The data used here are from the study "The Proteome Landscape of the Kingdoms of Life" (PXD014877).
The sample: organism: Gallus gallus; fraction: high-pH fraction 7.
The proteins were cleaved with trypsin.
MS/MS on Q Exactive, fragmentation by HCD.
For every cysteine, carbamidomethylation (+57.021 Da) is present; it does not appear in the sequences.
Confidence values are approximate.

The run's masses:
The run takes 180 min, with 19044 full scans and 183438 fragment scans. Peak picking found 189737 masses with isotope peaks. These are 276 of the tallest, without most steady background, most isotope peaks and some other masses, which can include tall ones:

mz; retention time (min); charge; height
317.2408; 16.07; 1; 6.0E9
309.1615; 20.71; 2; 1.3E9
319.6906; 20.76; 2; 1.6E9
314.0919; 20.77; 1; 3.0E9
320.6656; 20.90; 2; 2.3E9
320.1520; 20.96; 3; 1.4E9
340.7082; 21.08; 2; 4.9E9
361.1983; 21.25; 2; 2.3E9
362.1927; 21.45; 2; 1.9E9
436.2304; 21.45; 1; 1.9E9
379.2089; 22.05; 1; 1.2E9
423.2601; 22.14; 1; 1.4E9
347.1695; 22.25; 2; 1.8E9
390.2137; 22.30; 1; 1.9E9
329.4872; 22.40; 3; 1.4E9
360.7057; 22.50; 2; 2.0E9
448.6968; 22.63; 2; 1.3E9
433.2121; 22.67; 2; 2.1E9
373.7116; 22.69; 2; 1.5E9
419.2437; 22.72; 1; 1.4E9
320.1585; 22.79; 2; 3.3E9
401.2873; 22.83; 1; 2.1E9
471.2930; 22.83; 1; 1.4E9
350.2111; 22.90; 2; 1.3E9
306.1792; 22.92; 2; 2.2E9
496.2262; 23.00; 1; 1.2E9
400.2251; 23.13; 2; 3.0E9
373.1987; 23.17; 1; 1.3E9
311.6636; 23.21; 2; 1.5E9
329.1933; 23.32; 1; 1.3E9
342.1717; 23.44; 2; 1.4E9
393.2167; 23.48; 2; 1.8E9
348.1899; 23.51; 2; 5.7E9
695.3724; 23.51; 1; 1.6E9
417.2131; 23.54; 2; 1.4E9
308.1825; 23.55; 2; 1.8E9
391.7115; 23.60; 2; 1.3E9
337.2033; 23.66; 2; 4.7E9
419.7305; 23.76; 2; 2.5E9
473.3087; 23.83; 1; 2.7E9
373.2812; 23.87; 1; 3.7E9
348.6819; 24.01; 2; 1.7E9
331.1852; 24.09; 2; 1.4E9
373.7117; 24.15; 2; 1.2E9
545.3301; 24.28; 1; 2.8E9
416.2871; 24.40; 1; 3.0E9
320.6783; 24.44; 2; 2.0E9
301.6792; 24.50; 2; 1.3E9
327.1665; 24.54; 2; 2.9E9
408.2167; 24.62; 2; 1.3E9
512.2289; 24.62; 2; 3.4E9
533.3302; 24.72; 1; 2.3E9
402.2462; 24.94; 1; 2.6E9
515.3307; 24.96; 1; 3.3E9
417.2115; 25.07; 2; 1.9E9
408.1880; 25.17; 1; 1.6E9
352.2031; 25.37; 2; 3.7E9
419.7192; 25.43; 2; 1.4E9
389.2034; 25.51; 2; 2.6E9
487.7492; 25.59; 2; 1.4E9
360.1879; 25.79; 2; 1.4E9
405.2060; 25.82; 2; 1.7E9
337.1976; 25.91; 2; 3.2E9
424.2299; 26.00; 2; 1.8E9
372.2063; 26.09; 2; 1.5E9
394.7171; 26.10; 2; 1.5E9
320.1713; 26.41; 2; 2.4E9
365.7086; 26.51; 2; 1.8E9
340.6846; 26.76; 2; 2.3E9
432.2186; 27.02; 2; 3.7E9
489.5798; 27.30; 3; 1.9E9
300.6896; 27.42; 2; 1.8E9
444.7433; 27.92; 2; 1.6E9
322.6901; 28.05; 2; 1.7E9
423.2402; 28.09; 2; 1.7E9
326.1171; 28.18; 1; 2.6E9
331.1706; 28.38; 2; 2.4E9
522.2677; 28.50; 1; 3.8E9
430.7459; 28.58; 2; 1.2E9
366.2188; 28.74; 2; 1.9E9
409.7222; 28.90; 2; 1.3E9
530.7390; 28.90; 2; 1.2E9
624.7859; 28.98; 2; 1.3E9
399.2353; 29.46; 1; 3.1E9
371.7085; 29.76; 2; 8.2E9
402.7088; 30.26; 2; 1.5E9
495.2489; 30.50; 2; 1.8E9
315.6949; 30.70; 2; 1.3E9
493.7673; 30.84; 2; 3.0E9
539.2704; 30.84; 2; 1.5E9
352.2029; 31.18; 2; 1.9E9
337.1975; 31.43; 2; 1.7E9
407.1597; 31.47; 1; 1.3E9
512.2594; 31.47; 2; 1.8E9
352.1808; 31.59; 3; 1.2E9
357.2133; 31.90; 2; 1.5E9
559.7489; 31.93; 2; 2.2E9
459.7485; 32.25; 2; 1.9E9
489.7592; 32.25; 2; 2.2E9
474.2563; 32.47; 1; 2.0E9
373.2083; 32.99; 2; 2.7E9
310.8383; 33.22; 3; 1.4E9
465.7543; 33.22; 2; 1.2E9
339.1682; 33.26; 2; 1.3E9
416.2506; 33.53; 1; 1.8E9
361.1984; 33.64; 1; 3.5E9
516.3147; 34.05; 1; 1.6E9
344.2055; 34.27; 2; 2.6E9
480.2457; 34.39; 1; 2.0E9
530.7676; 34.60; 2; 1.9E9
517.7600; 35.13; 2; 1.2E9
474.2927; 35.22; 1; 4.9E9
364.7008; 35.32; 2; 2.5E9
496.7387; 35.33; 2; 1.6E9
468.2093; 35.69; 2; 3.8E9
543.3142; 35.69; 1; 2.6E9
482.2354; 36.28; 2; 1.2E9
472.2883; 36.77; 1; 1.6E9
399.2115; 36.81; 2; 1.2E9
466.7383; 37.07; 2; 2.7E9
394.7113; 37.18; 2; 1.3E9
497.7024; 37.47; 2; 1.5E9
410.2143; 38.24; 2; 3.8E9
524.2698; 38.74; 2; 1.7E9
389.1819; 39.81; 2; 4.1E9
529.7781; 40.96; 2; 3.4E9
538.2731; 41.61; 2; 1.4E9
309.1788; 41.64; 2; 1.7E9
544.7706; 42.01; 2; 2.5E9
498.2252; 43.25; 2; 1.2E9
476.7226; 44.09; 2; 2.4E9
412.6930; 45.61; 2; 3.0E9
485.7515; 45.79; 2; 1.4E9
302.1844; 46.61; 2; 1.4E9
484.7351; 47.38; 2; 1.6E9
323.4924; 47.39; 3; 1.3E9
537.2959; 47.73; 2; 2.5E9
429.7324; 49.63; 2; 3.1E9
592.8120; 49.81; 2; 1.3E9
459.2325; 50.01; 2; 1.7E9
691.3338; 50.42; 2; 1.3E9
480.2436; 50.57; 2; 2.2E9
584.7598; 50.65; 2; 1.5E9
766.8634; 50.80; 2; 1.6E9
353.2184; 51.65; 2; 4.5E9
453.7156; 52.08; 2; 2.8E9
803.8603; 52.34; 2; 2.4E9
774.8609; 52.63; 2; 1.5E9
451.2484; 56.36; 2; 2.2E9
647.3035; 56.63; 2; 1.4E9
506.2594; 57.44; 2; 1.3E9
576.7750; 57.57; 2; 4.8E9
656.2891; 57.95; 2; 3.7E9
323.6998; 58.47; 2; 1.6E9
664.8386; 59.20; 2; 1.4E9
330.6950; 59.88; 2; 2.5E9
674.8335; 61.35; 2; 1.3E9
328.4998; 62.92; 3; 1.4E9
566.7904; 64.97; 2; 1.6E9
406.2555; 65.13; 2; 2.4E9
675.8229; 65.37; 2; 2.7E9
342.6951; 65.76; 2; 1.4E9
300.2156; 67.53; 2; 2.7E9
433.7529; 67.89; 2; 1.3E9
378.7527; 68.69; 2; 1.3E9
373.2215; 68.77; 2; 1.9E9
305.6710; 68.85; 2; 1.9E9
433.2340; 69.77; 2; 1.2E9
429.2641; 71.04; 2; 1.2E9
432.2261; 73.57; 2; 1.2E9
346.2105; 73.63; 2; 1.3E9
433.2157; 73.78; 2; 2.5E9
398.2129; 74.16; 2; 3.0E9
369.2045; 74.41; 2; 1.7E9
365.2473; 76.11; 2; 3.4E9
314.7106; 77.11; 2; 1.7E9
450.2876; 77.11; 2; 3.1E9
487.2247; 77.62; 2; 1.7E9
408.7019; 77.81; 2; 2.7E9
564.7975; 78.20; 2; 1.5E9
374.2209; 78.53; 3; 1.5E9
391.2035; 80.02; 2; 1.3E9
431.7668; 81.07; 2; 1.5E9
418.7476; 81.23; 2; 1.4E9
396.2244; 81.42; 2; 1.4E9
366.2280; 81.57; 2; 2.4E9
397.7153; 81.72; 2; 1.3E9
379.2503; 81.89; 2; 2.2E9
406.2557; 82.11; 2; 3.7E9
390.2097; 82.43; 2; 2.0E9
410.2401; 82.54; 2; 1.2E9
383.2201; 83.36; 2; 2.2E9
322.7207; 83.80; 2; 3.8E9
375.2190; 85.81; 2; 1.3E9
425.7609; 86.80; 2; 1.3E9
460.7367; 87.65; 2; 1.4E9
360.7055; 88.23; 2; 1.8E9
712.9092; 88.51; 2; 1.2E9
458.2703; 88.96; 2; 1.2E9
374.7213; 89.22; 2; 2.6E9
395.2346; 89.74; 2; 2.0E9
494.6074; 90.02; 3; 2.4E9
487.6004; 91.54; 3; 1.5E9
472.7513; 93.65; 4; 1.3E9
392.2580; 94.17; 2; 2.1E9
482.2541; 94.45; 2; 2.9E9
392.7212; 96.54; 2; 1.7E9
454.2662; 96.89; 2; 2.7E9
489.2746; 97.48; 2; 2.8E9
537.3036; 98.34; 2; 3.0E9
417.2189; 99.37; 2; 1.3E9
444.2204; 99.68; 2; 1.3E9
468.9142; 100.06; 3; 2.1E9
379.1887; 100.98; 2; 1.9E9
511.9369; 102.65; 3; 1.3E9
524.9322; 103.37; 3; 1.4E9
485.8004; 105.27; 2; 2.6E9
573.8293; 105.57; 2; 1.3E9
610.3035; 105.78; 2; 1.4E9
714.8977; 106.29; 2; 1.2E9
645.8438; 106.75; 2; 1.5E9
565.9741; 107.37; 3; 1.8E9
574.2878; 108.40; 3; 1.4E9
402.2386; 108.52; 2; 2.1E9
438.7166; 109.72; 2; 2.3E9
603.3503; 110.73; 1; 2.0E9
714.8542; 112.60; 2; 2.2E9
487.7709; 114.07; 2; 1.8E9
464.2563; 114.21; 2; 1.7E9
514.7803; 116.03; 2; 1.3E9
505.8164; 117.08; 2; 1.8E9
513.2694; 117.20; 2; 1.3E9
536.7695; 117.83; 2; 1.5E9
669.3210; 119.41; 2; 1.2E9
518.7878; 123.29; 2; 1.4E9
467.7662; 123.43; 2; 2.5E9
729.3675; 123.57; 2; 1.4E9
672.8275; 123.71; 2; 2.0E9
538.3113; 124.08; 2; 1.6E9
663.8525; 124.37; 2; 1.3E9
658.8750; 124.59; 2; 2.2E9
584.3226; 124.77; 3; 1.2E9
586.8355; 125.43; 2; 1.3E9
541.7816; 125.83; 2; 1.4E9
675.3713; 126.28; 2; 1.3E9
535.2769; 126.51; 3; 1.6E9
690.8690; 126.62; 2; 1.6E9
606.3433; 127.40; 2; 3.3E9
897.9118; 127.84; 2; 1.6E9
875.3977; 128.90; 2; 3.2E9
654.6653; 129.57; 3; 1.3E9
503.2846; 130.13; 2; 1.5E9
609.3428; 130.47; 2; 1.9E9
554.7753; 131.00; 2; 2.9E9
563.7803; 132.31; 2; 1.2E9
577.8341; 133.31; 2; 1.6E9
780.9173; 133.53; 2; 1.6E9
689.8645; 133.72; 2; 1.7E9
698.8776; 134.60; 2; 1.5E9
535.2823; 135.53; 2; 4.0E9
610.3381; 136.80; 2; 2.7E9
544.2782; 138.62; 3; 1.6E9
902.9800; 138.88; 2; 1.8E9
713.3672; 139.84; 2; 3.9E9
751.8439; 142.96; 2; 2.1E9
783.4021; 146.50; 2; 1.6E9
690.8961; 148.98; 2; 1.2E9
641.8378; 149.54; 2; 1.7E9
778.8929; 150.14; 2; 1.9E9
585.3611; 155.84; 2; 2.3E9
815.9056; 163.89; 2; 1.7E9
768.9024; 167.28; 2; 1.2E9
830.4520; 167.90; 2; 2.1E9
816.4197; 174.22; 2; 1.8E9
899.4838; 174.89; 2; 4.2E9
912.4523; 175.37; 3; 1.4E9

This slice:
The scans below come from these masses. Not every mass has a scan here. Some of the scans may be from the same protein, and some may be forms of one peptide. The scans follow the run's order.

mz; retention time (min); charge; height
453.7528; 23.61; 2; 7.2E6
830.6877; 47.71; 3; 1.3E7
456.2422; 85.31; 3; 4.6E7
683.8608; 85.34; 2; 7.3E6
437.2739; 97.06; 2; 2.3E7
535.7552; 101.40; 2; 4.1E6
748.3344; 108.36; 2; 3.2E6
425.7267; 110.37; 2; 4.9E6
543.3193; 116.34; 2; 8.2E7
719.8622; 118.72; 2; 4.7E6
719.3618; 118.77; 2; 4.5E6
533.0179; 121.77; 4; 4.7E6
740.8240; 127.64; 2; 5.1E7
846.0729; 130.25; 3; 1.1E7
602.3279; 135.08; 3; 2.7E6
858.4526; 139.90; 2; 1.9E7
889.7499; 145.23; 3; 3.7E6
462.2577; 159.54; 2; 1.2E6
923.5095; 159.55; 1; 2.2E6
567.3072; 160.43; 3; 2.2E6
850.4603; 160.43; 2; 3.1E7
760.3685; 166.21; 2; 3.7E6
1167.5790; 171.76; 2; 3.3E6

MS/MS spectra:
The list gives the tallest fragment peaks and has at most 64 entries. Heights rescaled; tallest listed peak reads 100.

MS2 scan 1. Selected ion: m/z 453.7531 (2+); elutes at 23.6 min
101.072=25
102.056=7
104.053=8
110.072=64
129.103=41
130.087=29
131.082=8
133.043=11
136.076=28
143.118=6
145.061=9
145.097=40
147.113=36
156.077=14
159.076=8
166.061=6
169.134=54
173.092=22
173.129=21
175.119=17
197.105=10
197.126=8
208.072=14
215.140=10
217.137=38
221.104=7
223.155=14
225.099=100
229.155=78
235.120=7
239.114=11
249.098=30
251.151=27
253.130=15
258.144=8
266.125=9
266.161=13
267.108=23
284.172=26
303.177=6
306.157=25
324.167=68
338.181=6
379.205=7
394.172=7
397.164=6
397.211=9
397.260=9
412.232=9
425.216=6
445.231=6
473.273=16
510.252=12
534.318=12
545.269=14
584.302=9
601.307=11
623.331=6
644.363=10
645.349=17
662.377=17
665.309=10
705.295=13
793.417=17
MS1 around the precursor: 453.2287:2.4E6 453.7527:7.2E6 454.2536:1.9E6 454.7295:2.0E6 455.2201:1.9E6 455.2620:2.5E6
Assignment: LMQHIHK
P(correct): 99%
Protein: Midasin (MDN1, A0A8V0XG49)
Identified fragments:
101.07 → Imm-Q
104.05 → Imm-M
110.07 → Imm-H
129.10 → y1-18
130.09 → y1-17
147.11 → y1
217.14 → a2
266.16 → y2-18
284.17 → y2
397.16 → internal MQH
397.21 → y6^2+
397.26 → y3
510.25 → b4
534.32 → y4
623.33 → b5
645.35 → y5-17
662.38 → y5
793.42 → y6

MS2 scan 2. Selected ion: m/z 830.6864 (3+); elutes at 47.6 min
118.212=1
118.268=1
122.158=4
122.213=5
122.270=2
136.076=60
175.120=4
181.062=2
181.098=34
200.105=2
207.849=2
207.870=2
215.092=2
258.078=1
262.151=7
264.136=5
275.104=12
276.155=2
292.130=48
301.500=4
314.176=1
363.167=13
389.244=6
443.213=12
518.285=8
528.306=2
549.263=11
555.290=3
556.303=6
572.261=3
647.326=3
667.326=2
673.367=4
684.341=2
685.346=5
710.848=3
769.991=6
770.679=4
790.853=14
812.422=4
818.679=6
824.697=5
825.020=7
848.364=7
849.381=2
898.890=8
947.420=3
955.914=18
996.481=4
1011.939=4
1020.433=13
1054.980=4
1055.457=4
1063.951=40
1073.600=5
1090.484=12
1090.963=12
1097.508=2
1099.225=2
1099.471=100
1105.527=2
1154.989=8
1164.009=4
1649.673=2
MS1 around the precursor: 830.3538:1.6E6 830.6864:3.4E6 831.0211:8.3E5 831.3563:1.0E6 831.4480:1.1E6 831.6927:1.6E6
Assignment: YQASENTDCSSRPISEDASESR picked at isotope +1
P(correct): 99%
Protein: Midasin (MDN1, A0A8V0XG49)
Identified fragments:
136.08 → Imm-Y
175.12 → y1
200.11 → internal QA
262.15 → y2
264.14 → a2
275.10 → b2-17
292.13 → b2
363.17 → b3
549.26 → y5
667.33 → y12^2+
790.85 → y14^2+
848.36 → y15^2+
898.89 → y16^2+
955.91 → y17^2+
1020.43 → y18^2+
1063.95 → y19^2+
1090.96 → y20-17^2+
1099.47 → y20^2+
1154.99 → y21-17^2+

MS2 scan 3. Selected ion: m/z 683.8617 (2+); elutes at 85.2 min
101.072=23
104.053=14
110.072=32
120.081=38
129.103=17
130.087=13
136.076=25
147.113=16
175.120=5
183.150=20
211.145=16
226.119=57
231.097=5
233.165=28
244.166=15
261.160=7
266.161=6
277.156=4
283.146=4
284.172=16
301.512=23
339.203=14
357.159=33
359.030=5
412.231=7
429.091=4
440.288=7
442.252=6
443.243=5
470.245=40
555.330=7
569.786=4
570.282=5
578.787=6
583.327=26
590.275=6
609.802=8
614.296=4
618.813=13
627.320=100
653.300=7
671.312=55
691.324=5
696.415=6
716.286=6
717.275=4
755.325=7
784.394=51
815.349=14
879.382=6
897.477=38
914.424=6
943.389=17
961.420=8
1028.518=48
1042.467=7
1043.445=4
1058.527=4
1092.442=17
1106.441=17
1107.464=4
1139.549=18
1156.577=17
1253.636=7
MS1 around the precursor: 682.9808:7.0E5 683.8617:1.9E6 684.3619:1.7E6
Assignment: IPQMLIGSDQHK
P(correct): 99%
Protein: Midasin (MDN1, A0A8V0XG49)
Identified fragments:
101.07 → Imm-Q
104.05 → Imm-M
110.07 → Imm-H
129.10 → y1-18
130.09 → y1-17
147.11 → y1
183.15 → a2
211.15 → b2
226.12 → internal PQ
266.16 → y2-18
284.17 → y2
339.20 → b3
357.16 → internal PQM
412.23 → y3
442.25 → a4
470.25 → b4
555.33 → a5
569.79 → y10-18^2+
570.28 → y10-17^2+
578.79 → y10^2+
583.33 → b5
614.30 → y5
618.81 → y11-17^2+
627.32 → y11^2+
653.30 → y6-18
671.31 → y6
696.42 → b6
784.39 → y7
897.48 → y8
1028.52 → y9
1139.55 → y10-17
1156.58 → y10
1253.64 → y11

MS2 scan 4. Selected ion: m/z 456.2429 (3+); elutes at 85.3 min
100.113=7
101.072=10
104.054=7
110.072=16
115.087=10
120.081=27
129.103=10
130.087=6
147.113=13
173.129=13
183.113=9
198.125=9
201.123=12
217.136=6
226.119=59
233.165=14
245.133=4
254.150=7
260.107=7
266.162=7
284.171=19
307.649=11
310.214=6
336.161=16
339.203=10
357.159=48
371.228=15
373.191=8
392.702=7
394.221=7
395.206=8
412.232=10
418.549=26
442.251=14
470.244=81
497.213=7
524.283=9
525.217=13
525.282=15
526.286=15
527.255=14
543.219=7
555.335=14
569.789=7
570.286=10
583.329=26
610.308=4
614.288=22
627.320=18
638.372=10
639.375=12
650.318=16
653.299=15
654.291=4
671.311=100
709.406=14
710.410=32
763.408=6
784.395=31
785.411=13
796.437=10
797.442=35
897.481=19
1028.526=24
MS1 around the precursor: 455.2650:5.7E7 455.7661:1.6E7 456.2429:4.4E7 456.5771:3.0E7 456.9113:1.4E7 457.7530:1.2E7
The same neutral mass as scan 3, in a different charge state and at about the same time. Shared peaks include that scan's y2, y3, y5, y6, y7, y8, y9 and y11^2+.
Assignment: IPQMLIGSDQHK
P(correct): 99%
Protein: Midasin (MDN1, A0A8V0XG49)
Identified fragments:
101.07 → Imm-Q
104.05 → Imm-M
110.07 → Imm-H
129.10 → y1-18
130.09 → y1-17
147.11 → y1
198.13 → internal PQ-28
217.14 → internal ML-28
226.12 → internal PQ
245.13 → internal ML
260.11 → internal QM
266.16 → y2-18
284.17 → y2
307.65 → y5^2+
336.16 → y6^2+
339.20 → b3
357.16 → internal PQM
371.23 → internal LIGS
373.19 → internal QML
392.70 → y7^2+
394.22 → y3-18
395.21 → y3-17
412.23 → y3
418.55 → y11^3+
442.25 → a4
470.24 → b4
527.26 → y4
555.34 → a5
569.79 → y10-18^2+
570.29 → y10-17^2+
583.33 → b5
614.29 → y5
627.32 → y11^2+
653.30 → y6-18
654.29 → y6-17
671.31 → y6
784.40 → y7
897.48 → y8
1028.53 → y9

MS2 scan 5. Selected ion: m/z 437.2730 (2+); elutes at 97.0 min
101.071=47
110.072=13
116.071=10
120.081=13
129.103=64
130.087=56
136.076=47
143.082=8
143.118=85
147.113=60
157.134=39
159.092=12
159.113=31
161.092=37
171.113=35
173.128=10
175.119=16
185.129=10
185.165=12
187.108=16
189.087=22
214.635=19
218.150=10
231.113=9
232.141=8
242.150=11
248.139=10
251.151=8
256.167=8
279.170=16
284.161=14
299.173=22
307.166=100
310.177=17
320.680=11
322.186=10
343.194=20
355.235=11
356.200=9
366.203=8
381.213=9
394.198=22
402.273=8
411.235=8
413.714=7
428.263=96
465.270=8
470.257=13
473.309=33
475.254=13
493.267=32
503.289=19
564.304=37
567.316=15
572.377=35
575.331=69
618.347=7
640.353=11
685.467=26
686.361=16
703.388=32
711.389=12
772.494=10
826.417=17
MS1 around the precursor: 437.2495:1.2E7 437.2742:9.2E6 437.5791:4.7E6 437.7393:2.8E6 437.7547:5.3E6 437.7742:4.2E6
Assignment: TSLVAALAK
P(correct): 98%
Protein: Midasin (MDN1, A0A8V0XG49)
Identified fragments:
129.10 → y1-18
130.09 → y1-17
147.11 → y1
161.09 → a2
189.09 → b2
218.15 → y2
242.15 → internal VAA
256.17 → internal AAL
284.16 → b3-18
355.24 → internal LVAA
402.27 → y4
473.31 → y5
572.38 → y6
685.47 → y7
772.49 → y8

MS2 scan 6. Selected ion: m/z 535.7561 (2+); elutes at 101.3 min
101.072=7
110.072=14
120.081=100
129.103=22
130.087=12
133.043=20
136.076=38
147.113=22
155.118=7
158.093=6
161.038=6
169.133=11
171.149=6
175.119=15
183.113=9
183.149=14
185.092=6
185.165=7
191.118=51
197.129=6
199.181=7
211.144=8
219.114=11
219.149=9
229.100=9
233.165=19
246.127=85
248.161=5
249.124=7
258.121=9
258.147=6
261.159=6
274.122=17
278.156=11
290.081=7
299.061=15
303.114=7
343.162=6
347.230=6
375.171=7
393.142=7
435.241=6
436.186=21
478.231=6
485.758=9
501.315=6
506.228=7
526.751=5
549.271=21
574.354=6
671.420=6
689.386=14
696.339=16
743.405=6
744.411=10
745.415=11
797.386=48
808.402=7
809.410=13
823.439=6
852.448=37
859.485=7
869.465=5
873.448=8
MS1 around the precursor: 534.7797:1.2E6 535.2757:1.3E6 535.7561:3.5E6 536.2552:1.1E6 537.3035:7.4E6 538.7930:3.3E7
Assignment: CLTFLCEK
P(correct): 99%
Protein: Midasin (MDN1, A0A8V0XG49)
Identified fragments:
120.08 → Imm-F
129.10 → y1-18
130.09 → y1-17
133.04 → a1
147.11 → y1
233.17 → internal FL-28
246.13 → a2
249.12 → internal TF
258.15 → y2-18
261.16 → internal FL
274.12 → b2
290.08 → internal CE
375.17 → b3
436.19 → y3
526.75 → p-18^2+
549.27 → y4
696.34 → y5
797.39 → y6
Apparently also in the isolation window: AFYDNLVTK, charge 2, m/z 535.78; its peaks: b2 219.11, y2 248.16, y3 347.23, y5 574.35, y6 689.39, y7 852.45

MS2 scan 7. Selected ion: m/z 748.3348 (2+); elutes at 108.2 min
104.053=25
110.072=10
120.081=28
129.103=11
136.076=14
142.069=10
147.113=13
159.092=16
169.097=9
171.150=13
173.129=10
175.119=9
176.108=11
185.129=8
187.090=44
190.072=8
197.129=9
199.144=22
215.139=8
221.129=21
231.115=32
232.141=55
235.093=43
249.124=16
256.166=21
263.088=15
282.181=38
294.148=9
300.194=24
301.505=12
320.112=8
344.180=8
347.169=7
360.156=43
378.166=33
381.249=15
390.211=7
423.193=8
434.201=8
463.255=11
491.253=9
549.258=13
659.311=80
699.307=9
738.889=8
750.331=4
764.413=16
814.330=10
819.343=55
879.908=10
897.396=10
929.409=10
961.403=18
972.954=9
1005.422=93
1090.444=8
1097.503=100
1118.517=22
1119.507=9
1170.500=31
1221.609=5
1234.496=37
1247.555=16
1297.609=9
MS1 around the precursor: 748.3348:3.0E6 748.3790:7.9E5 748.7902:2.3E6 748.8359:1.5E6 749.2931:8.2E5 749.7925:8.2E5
Assignment: FTEIWCPQSN[+0.9840]GR
P(correct): 99%
Protein: Midasin (MDN1, A0A8V0XG49)
Identified fragments:
120.08 → Imm-F
159.09 → Imm-W
175.12 → y1
221.13 → a2
231.12 → b2-18
232.14 → y2
249.12 → b2
344.18 → internal TEI
347.17 → y3
360.16 → b3-18
378.17 → b3
434.20 → y4
463.26 → a4
491.25 → b4
659.31 → y6
819.34 → y7
1005.42 → y8
1118.52 → y9
1247.56 → y10

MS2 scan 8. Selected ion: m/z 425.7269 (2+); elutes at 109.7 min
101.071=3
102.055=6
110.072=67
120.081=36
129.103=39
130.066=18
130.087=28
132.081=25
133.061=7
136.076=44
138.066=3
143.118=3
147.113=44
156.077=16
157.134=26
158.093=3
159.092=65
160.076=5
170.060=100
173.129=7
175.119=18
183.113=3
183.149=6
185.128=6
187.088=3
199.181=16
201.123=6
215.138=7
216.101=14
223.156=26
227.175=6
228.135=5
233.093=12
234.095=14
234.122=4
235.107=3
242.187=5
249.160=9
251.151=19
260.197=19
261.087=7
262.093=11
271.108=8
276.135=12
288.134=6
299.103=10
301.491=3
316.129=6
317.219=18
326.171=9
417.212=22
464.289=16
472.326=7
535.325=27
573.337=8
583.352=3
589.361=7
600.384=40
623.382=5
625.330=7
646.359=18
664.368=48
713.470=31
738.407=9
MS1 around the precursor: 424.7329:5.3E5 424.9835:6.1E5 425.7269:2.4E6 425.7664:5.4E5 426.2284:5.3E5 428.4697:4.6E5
Assignment: WEAFGLK
P(correct): 99%
Protein: Midasin (MDN1, A0A8V0XG49)
Identified fragments:
102.06 → Imm-E
120.08 → Imm-F
129.10 → y1-18
130.09 → y1-17
147.11 → y1
159.09 → Imm-W
242.19 → y2-18
260.20 → y2
276.14 → internal AFG
288.13 → a2
316.13 → b2
317.22 → y3
417.21 → p-17^2+
464.29 → y4
535.33 → y5
646.36 → y6-18
664.37 → y6

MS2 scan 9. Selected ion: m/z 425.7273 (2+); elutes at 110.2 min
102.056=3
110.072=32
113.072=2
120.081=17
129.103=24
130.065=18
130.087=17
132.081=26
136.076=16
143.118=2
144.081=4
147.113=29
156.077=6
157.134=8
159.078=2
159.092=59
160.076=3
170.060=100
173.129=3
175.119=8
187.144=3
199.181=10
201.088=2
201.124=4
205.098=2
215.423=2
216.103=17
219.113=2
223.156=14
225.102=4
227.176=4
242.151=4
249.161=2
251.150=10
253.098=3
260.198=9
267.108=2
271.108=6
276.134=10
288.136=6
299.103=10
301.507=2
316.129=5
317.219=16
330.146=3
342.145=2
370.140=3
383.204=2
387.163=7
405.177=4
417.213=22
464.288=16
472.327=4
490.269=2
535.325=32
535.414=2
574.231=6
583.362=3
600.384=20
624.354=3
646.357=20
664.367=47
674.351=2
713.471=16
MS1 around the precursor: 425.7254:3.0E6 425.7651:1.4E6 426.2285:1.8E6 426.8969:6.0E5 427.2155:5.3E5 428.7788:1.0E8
The same precursor as scan 8. Shared peaks include that scan's b2, y1, y2, y3, y4, y5 and y6.
Assignment: WEAFGLK
P(correct): 99%
Protein: Midasin (MDN1, A0A8V0XG49)
Identified fragments:
102.06 → Imm-E
120.08 → Imm-F
129.10 → y1-18
130.09 → y1-17
147.11 → y1
159.09 → Imm-W
201.09 → internal EA
205.10 → internal FG
219.11 → internal AF
260.20 → y2
276.13 → internal AFG
288.14 → a2
316.13 → b2
317.22 → y3
387.16 → b3
405.18 → internal EAFG
417.21 → p-17^2+
464.29 → y4
535.33 → y5
646.36 → y6-18
664.37 → y6

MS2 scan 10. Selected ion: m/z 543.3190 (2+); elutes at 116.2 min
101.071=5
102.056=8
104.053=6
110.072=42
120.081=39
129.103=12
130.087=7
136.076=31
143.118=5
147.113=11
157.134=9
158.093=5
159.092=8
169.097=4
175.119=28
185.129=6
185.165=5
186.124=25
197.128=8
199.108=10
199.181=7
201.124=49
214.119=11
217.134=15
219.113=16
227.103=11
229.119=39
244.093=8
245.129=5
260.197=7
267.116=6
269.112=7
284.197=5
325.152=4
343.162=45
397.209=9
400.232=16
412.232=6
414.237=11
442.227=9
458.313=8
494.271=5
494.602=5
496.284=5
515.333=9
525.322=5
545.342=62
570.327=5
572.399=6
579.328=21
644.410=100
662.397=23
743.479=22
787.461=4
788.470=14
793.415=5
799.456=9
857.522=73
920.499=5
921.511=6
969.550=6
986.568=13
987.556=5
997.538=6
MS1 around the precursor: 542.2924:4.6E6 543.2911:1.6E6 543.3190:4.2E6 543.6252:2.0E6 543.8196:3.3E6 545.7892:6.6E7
Assignment: VENVVSALVR
P(correct): 99%
Protein: Midasin (MDN1, A0A8V0XG49)
Identified fragments:
102.06 → Imm-E
157.13 → internal AL-28
158.09 → y1-17
175.12 → y1
185.13 → internal AL
186.12 → internal NV-28
201.12 → a2
214.12 → internal NV
229.12 → b2
244.09 → internal EN
284.20 → internal ALV
325.15 → b3-18
343.16 → b3
414.24 → a4
442.23 → b4
458.31 → y4
545.34 → y5
644.41 → y6
743.48 → y7
857.52 → y8
986.57 → y9

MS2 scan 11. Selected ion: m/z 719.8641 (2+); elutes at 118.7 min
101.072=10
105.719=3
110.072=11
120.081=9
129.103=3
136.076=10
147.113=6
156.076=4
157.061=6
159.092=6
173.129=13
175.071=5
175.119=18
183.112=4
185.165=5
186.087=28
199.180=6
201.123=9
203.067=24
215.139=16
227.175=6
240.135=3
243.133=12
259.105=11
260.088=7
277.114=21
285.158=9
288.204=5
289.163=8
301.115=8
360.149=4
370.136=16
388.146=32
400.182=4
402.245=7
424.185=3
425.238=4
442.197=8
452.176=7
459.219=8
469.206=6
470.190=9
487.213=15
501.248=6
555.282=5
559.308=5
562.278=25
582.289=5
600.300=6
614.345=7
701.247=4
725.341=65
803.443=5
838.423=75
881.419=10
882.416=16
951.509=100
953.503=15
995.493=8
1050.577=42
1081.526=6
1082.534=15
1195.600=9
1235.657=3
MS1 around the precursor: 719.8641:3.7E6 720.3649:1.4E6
Assignment: SDGQVLLYCLNR picked at isotope +1
P(correct): 99%
Protein: Midasin (MDN1, A0A8V0XG49)
Identified fragments:
101.07 → Imm-Q
136.08 → Imm-Y
175.07 → a2
175.12 → y1
186.09 → internal GQ
199.18 → internal LL-28
203.07 → b2
227.18 → internal LL
260.09 → b3
285.16 → internal GQV
289.16 → y2
301.12 → internal DGQ
360.15 → a4
370.14 → b4-18
388.15 → b4
400.18 → internal DGQV
402.25 → y3
459.22 → a5
469.21 → b5-18
470.19 → b5-17
487.21 → b5
562.28 → y4
582.29 → b6-18
600.30 → b6
725.34 → y5
838.42 → y6
951.51 → y7
1050.58 → y8
1235.66 → y10

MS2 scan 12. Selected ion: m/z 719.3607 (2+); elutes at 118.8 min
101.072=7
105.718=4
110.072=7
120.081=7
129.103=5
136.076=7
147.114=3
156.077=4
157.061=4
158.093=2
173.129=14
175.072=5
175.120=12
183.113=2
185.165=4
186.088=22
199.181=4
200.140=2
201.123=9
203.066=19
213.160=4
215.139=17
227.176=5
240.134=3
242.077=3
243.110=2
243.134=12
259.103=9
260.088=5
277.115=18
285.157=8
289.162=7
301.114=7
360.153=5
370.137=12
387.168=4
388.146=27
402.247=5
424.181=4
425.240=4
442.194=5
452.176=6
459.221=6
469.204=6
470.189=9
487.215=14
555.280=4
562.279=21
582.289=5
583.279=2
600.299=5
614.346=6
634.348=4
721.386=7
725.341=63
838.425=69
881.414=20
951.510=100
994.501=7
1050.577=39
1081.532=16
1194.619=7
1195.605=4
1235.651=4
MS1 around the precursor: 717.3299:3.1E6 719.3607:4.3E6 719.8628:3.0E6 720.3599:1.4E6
Assignment: SDGQVLLYCLNR
P(correct): 99%
Protein: Midasin (MDN1, A0A8V0XG49)
Identified fragments:
101.07 → Imm-Q
136.08 → Imm-Y
158.09 → y1-17
175.07 → a2
175.12 → y1
185.17 → internal VL-28
186.09 → internal GQ
199.18 → internal LL-28
203.07 → b2
213.16 → internal VL
227.18 → internal LL
242.08 → b3-18
260.09 → b3
285.16 → internal GQV
289.16 → y2
301.11 → internal DGQ
360.15 → a4
370.14 → b4-18
388.15 → b4
402.25 → y3
459.22 → a5
469.20 → b5-18
470.19 → b5-17
487.22 → b5
562.28 → y4
582.29 → b6-18
600.30 → b6
725.34 → y5
838.43 → y6
951.51 → y7
1050.58 → y8
1235.65 → y10
Apparently also in the isolation window: EILSLCSTASLSR, charge 2, m/z 718.87; its peaks: b2 243.13, y7 721.39, y8 881.41, y9 994.50, y10 1081.53, y11 1194.62

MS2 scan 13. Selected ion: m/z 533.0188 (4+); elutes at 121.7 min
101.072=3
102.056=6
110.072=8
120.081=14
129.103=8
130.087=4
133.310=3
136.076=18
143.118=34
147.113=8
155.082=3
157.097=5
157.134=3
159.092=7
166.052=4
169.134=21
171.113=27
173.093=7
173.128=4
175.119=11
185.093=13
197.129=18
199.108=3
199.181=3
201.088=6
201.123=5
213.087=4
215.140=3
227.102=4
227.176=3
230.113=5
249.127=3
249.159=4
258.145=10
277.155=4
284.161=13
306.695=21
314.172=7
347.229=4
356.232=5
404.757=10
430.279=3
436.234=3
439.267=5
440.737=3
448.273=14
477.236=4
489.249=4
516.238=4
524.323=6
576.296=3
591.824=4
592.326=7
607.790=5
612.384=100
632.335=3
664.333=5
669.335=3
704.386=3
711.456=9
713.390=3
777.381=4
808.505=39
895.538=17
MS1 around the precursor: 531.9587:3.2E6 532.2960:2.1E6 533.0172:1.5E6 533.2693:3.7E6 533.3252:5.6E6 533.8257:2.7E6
Assignment: AEIYVPELGM[+15.9949]NFHVQHTK
P(correct): 90%
Protein: Midasin (MDN1, A0A8V0XG49)
Identified fragments:
101.07 → Imm-Q
102.06 → Imm-E
110.07 → Imm-H
120.08 → Imm-F
129.10 → y1-18
130.09 → y1-17
136.08 → Imm-Y
147.11 → y1
173.09 → a2
201.09 → b2
314.17 → b3
477.24 → b4
607.79 → y10^2+
632.34 → y11-64^2+
664.33 → y11^2+
777.38 → y13^2+

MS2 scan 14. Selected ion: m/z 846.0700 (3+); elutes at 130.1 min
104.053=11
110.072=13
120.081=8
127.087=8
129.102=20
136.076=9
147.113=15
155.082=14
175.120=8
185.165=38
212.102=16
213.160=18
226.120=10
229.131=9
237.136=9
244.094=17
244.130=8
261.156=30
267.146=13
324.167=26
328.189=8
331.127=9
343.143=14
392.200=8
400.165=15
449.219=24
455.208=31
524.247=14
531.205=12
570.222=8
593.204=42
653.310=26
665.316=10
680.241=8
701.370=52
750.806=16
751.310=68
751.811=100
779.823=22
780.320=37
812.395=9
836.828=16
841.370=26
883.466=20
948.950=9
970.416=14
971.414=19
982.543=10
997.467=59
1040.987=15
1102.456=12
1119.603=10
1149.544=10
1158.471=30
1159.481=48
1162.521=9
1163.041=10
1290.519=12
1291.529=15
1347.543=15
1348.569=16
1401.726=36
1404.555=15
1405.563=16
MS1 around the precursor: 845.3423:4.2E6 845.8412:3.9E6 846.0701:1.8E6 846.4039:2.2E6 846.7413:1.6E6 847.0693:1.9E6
Assignment: LVDQSPGCYDPGQHVFLVYGER
P(correct): 99%
Protein: Midasin (MDN1, A0A8V0XG49)
Identified fragments:
110.07 → Imm-H
120.08 → Imm-F
136.08 → Imm-Y
175.12 → y1
185.17 → a2
213.16 → b2
328.19 → b3
331.13 → internal DQS
524.25 → y4
593.20 → internal PGCYD
701.37 → y12^2+
883.47 → y7
948.95 → y16^2+
982.54 → y8
997.47 → y17^2+
1040.99 → y18^2+
1119.60 → y9
1162.52 → y20^2+
1401.73 → y12

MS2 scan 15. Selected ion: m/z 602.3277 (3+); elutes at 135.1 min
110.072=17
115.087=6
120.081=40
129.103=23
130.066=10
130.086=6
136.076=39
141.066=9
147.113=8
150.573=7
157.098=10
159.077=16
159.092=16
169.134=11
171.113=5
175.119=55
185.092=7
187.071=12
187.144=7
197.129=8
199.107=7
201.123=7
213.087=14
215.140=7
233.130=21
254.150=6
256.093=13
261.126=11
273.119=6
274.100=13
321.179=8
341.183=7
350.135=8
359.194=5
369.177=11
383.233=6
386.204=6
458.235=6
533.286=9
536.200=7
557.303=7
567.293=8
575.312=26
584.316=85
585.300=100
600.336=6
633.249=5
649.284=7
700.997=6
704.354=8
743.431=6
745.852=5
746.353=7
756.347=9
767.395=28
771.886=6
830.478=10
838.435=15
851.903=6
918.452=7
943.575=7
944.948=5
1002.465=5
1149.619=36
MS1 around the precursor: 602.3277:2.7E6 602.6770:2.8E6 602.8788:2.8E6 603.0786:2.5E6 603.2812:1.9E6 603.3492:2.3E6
Assignment: GVIDGTIPTIAPHPNFR
P(correct): 90%
Protein: Midasin (MDN1, A0A8V0XG49)
Identified fragments:
110.07 → Imm-H
120.08 → Imm-F
129.10 → a2
157.10 → b2
175.12 → y1
383.23 → internal PTIA
533.29 → y4
575.31 → y10^2+
767.40 → y6
838.44 → y7
1149.62 → y10
Apparently also in the isolation window: ADFSDIPYPDWCGQAIHNHLDVHSSK, charge 5, m/z 602.68; its peaks: y1 147.11, b2 187.07, y3 321.18, y4 458.24, b5 536.20, y5 557.30, b6 649.28

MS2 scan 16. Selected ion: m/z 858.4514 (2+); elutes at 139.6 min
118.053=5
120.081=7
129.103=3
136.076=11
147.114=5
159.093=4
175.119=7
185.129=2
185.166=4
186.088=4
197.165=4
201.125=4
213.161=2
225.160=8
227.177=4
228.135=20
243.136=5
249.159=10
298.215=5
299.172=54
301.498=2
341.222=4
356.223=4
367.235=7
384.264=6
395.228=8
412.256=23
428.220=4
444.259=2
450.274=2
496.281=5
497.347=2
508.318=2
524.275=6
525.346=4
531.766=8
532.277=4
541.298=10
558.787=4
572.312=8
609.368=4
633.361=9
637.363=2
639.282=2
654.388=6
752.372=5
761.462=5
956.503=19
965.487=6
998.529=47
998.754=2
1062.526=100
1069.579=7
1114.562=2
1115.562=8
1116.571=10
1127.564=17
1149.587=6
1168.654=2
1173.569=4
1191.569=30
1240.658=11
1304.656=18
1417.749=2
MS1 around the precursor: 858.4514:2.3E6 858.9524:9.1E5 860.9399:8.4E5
Assignment: LNALLEPGGVLTM[+15.9949]SER
P(correct): 99%
Protein: Midasin (MDN1, A0A8V0XG49)
Identified fragments:
175.12 → y1
185.13 → internal AL
185.17 → internal VL-28
186.09 → internal NA
213.16 → internal VL
227.18 → internal LL
228.14 → b2
243.14 → internal LE
298.22 → internal ALL
299.17 → b3
384.26 → a4
395.23 → b4-17
412.26 → b4
497.35 → a5
508.32 → b5-17
525.35 → b5
531.77 → y10^2+
637.36 → b6-17
639.28 → y5
654.39 → b6
752.37 → y6
965.49 → y9
998.53 → y10-64
1062.53 → y10
1173.57 → y11-18
1191.57 → y11
1240.66 → y12-64
1304.66 → y12
1417.75 → y13

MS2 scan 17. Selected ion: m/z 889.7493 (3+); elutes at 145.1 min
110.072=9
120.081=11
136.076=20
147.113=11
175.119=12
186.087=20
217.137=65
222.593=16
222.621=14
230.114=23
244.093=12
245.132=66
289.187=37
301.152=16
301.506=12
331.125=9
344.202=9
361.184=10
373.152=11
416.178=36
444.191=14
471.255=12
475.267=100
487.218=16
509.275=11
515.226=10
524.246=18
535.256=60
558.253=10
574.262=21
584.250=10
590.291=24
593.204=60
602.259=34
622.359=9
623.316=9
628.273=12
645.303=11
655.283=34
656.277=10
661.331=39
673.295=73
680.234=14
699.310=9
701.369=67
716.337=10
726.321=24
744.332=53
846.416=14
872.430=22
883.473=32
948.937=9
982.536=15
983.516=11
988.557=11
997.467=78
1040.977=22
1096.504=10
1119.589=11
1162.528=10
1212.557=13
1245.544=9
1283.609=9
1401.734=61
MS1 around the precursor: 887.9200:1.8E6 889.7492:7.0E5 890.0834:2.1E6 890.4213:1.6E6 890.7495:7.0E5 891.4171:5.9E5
Compared with scan 14, the neutral mass is about 131.04 Da heavier. Shared peaks include scan 14's y8, y9, y12, y12^2+, y16^2+, y17^2+, y18^2+ and y20^2+. Moved by the same mass: scan 14's b2 to 344.20 (b3 here).
Assignment: MLVDQSPGCYDPGQHVFLVYGER
P(correct): 99%
Protein: Midasin (MDN1, A0A8V0XG49)
Identified fragments:
110.07 → Imm-H
120.08 → Imm-F
136.08 → Imm-Y
175.12 → y1
217.14 → a2
245.13 → b2
331.13 → internal DQS
344.20 → b3
361.18 → y3
524.25 → y4
593.20 → internal PGCYD
623.32 → y5
701.37 → y12^2+
883.47 → y7
948.94 → y16^2+
982.54 → y8
997.47 → y17^2+
1040.98 → y18^2+
1096.50 → y19-17^2+
1119.59 → y9
1162.53 → y20^2+
1401.73 → y12

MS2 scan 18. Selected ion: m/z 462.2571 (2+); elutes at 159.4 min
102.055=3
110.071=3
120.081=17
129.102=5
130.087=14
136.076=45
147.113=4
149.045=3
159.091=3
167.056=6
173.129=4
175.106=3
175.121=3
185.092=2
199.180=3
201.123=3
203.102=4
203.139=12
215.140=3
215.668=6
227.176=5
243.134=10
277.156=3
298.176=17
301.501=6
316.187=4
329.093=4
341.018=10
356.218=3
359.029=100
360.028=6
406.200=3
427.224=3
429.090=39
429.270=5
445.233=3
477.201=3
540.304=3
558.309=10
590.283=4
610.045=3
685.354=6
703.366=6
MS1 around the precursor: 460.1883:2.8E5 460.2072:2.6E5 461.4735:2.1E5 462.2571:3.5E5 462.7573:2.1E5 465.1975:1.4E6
Assignment: TTLIEYLA
P(correct): 99%
Protein: Midasin (MDN1, A0A8V0XG49)
Identified fragments:
102.06 → Imm-E
136.08 → Imm-Y
175.11 → a2
185.09 → b2-18
203.10 → b2
203.14 → y2
298.18 → b3-18
316.19 → b3
356.22 → internal LIE
429.27 → b4
540.30 → b5-18
558.31 → b5
703.37 → b6-18

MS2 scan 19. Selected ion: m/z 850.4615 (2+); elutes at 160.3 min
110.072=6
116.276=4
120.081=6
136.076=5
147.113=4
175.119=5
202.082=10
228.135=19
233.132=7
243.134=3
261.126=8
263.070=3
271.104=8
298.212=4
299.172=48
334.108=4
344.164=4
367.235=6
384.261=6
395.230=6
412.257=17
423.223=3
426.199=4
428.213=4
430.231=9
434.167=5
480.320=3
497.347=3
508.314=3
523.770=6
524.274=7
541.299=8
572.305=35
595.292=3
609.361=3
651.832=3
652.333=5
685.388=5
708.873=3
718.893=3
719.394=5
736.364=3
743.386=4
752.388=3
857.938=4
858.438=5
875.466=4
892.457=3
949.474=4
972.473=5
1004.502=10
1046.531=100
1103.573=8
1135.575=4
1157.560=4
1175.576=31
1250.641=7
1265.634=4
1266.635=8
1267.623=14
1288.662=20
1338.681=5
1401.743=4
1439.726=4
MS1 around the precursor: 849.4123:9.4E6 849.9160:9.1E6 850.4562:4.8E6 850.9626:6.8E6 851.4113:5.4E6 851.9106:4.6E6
Against scan 16, this peptide measures about 15.98 Da lighter. Recurring here: that scan's b2, b3, b4 and y1. Shifted by that mass, divided by the ion's charge: scan 16's y10 to 1046.53, y10^2+ to 523.77, y11 to 1175.58, y12 to 1288.66, y13 to 1401.74.
Assignment: LNALLEPGGVLTMSER
P(correct): 90%
Protein: Midasin (MDN1, A0A8V0XG49)
Identified fragments:
175.12 → y1
228.14 → b2
243.13 → internal LE
298.21 → internal ALL
299.17 → b3
384.26 → a4
395.23 → b4-17
412.26 → b4
508.31 → b5-17
523.77 → y10^2+
524.27 → y10^2+ M+1
736.36 → y6
892.46 → y8
949.47 → y9
1046.53 → y10
1157.56 → y11-18
1175.58 → y11
1288.66 → y12
1401.74 → y13

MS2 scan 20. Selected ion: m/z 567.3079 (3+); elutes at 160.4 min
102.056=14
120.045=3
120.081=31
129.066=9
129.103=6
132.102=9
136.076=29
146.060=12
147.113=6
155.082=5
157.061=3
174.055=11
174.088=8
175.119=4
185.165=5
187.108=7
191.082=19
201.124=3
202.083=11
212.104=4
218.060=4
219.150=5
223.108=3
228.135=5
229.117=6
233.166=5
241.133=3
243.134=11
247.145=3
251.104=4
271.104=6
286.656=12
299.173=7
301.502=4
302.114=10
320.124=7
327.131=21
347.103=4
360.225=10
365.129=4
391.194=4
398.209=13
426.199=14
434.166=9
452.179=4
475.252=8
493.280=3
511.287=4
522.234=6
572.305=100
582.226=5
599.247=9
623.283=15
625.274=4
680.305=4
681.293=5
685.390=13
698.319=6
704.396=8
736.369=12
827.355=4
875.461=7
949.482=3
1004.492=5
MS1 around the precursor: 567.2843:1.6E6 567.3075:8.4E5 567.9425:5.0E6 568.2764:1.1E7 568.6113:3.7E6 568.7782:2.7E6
Same neutral mass as scan 19, in a different charge state and at about the same time. Recurring here: that scan's b2, b3, y1, y6 and y9.
Assignment: LNALLEPGGVLTMSER
P(correct): 90%
Protein: Midasin (MDN1, A0A8V0XG49)
Identified fragments:
102.06 → Imm-E
175.12 → y1
228.14 → b2
299.17 → b3
391.19 → y3
522.23 → y4
623.28 → y5
736.37 → y6
949.48 → y9

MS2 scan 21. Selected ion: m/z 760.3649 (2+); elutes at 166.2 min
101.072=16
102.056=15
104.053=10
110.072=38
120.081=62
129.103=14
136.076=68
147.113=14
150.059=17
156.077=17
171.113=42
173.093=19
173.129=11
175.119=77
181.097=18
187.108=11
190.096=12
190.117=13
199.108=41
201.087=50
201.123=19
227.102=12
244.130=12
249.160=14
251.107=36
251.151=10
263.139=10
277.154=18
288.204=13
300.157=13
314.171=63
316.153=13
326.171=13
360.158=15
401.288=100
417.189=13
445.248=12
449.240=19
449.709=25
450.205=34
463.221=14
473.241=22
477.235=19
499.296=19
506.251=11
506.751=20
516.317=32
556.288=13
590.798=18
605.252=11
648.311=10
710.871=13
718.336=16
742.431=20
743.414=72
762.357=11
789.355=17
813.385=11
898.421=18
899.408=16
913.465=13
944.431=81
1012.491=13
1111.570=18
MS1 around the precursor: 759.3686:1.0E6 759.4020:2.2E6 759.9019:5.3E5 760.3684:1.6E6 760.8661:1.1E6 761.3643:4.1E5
Compared with scan 13, this peptide measures about 609.33 Da lighter. The peaks in common include scan 13's b2, b3 and b4.
Assignment: AEIYVPELGMNFH
P(correct): 99%
Protein: Midasin (MDN1, A0A8V0XG49)
Identified fragments:
102.06 → Imm-E
104.05 → Imm-M
110.07 → Imm-H
120.08 → Imm-F
136.08 → Imm-Y
156.08 → y1
173.09 → a2
201.09 → b2
300.16 → internal ELG
314.17 → b3
326.17 → internal VPE
417.19 → y3
449.24 → a4
477.24 → b4
605.25 → y5
718.34 → y6
944.43 → y8

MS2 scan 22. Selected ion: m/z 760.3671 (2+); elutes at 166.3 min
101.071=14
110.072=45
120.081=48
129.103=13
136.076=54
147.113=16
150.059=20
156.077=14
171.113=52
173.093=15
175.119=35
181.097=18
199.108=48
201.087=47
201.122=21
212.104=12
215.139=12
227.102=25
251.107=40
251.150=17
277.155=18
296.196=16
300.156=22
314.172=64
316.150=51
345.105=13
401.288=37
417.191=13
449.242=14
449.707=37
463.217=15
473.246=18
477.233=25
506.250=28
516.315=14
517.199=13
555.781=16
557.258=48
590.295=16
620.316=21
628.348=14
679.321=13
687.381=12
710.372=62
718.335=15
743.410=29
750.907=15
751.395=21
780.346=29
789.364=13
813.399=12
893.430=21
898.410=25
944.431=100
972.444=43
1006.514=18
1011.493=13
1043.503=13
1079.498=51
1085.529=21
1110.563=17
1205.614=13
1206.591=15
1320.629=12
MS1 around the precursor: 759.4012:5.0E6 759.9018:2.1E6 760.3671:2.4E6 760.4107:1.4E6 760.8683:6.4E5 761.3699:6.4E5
The same precursor as scan 21 and at about the same time. Recurring here: that scan's b2, b3, b4, y1, y3, y6 and y8.
Assignment: AEIYVPELGMNFH
P(correct): 99%
Protein: Midasin (MDN1, A0A8V0XG49)
Identified fragments:
110.07 → Imm-H
120.08 → Imm-F
136.08 → Imm-Y
156.08 → y1
173.09 → a2
201.09 → b2
300.16 → internal ELG
314.17 → b3
417.19 → y3
449.24 → a4
477.23 → b4
718.34 → y6
944.43 → y8
1043.50 → y9
1085.53 → b10-18

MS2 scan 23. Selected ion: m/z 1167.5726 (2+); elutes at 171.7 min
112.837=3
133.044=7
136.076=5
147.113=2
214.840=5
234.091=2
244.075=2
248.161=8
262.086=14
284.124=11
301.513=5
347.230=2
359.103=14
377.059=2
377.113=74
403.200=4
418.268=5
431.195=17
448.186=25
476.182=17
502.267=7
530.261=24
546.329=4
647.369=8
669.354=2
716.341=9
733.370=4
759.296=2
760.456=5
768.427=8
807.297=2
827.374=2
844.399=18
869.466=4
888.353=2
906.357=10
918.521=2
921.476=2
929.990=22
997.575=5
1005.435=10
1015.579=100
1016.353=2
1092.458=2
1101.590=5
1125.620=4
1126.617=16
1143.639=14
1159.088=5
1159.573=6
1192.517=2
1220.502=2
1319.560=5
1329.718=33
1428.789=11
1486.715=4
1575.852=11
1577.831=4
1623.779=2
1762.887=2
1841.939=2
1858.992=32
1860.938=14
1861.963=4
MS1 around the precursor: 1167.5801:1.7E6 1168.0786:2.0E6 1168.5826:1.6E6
Assignment: CTDVPGEFVWQPGTLTQAVTK
P(correct): 99%
Protein: Midasin (MDN1, A0A8V0XG49)
Identified fragments:
133.04 → a1
147.11 → y1
234.09 → a2
244.08 → b2-18
248.16 → y2
262.09 → b2
284.12 → internal PGE
347.23 → y3
359.10 → b3-18
377.11 → b3
418.27 → y4
431.20 → internal PGEF
448.19 → a4
476.18 → b4
530.26 → internal PGEFV
546.33 → y5
647.37 → y6
716.34 → internal PGEFVW
759.30 → b7
760.46 → y7
888.35 → b8-18
906.36 → b8
918.52 → y9
921.48 → y17-17^2+
929.99 → y17^2+
997.58 → y10-18
1005.44 → b9
1015.58 → y10
1125.62 → y11-18
1126.62 → y11-17
1143.64 → y11
1319.56 → b11
1329.72 → y12
1428.79 → y13
1575.85 → y14
1841.94 → y17-17
1858.99 → y17

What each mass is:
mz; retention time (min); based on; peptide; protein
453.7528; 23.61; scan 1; LMQHIHK; MDN1
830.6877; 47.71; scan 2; YQASENTDCSSRPISEDASESR picked at isotope +1; MDN1
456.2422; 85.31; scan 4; IPQMLIGSDQHK; MDN1
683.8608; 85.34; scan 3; IPQMLIGSDQHK; MDN1
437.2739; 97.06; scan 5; TSLVAALAK; MDN1
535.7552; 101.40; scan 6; CLTFLCEK; MDN1
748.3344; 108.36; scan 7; FTEIWCPQSN[+0.9840]GR; MDN1
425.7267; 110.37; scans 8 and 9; WEAFGLK; MDN1
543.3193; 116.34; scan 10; VENVVSALVR; MDN1
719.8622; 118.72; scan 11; SDGQVLLYCLNR picked at isotope +1; MDN1
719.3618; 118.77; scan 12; SDGQVLLYCLNR; MDN1
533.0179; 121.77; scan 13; AEIYVPELGM[+15.9949]NFHVQHTK; MDN1
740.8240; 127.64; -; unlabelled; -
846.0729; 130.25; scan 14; LVDQSPGCYDPGQHVFLVYGER; MDN1
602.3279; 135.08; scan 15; GVIDGTIPTIAPHPNFR; MDN1
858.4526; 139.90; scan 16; LNALLEPGGVLTM[+15.9949]SER; MDN1
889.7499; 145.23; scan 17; MLVDQSPGCYDPGQHVFLVYGER; MDN1
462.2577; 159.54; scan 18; TTLIEYLA; MDN1
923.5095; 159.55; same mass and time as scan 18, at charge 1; TTLIEYLA; MDN1
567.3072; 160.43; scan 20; LNALLEPGGVLTMSER; MDN1
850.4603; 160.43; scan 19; LNALLEPGGVLTMSER; MDN1
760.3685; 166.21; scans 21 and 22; AEIYVPELGMNFH; MDN1
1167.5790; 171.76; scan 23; CTDVPGEFVWQPGTLTQAVTK; MDN1

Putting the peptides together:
- Scans 1, 2, 3, 4, 5, 6, 7, 8, 9, 10, 11, 12, 13, 14, 15, 16, 17, 18, 19, 20, 21, 22 and 23: 17 peptides of Midasin (MDN1, A0A8V0XG49). These scans cover residues 326-333, 364-384, 501-522, 757-763, 783-789, 1530-1541, 1657-1664, 1752-1760, 1836-1853, 1950-1972, 2112-2121, 2249-2281, 2449-2460 and 2747-2758 of its 5575 residues.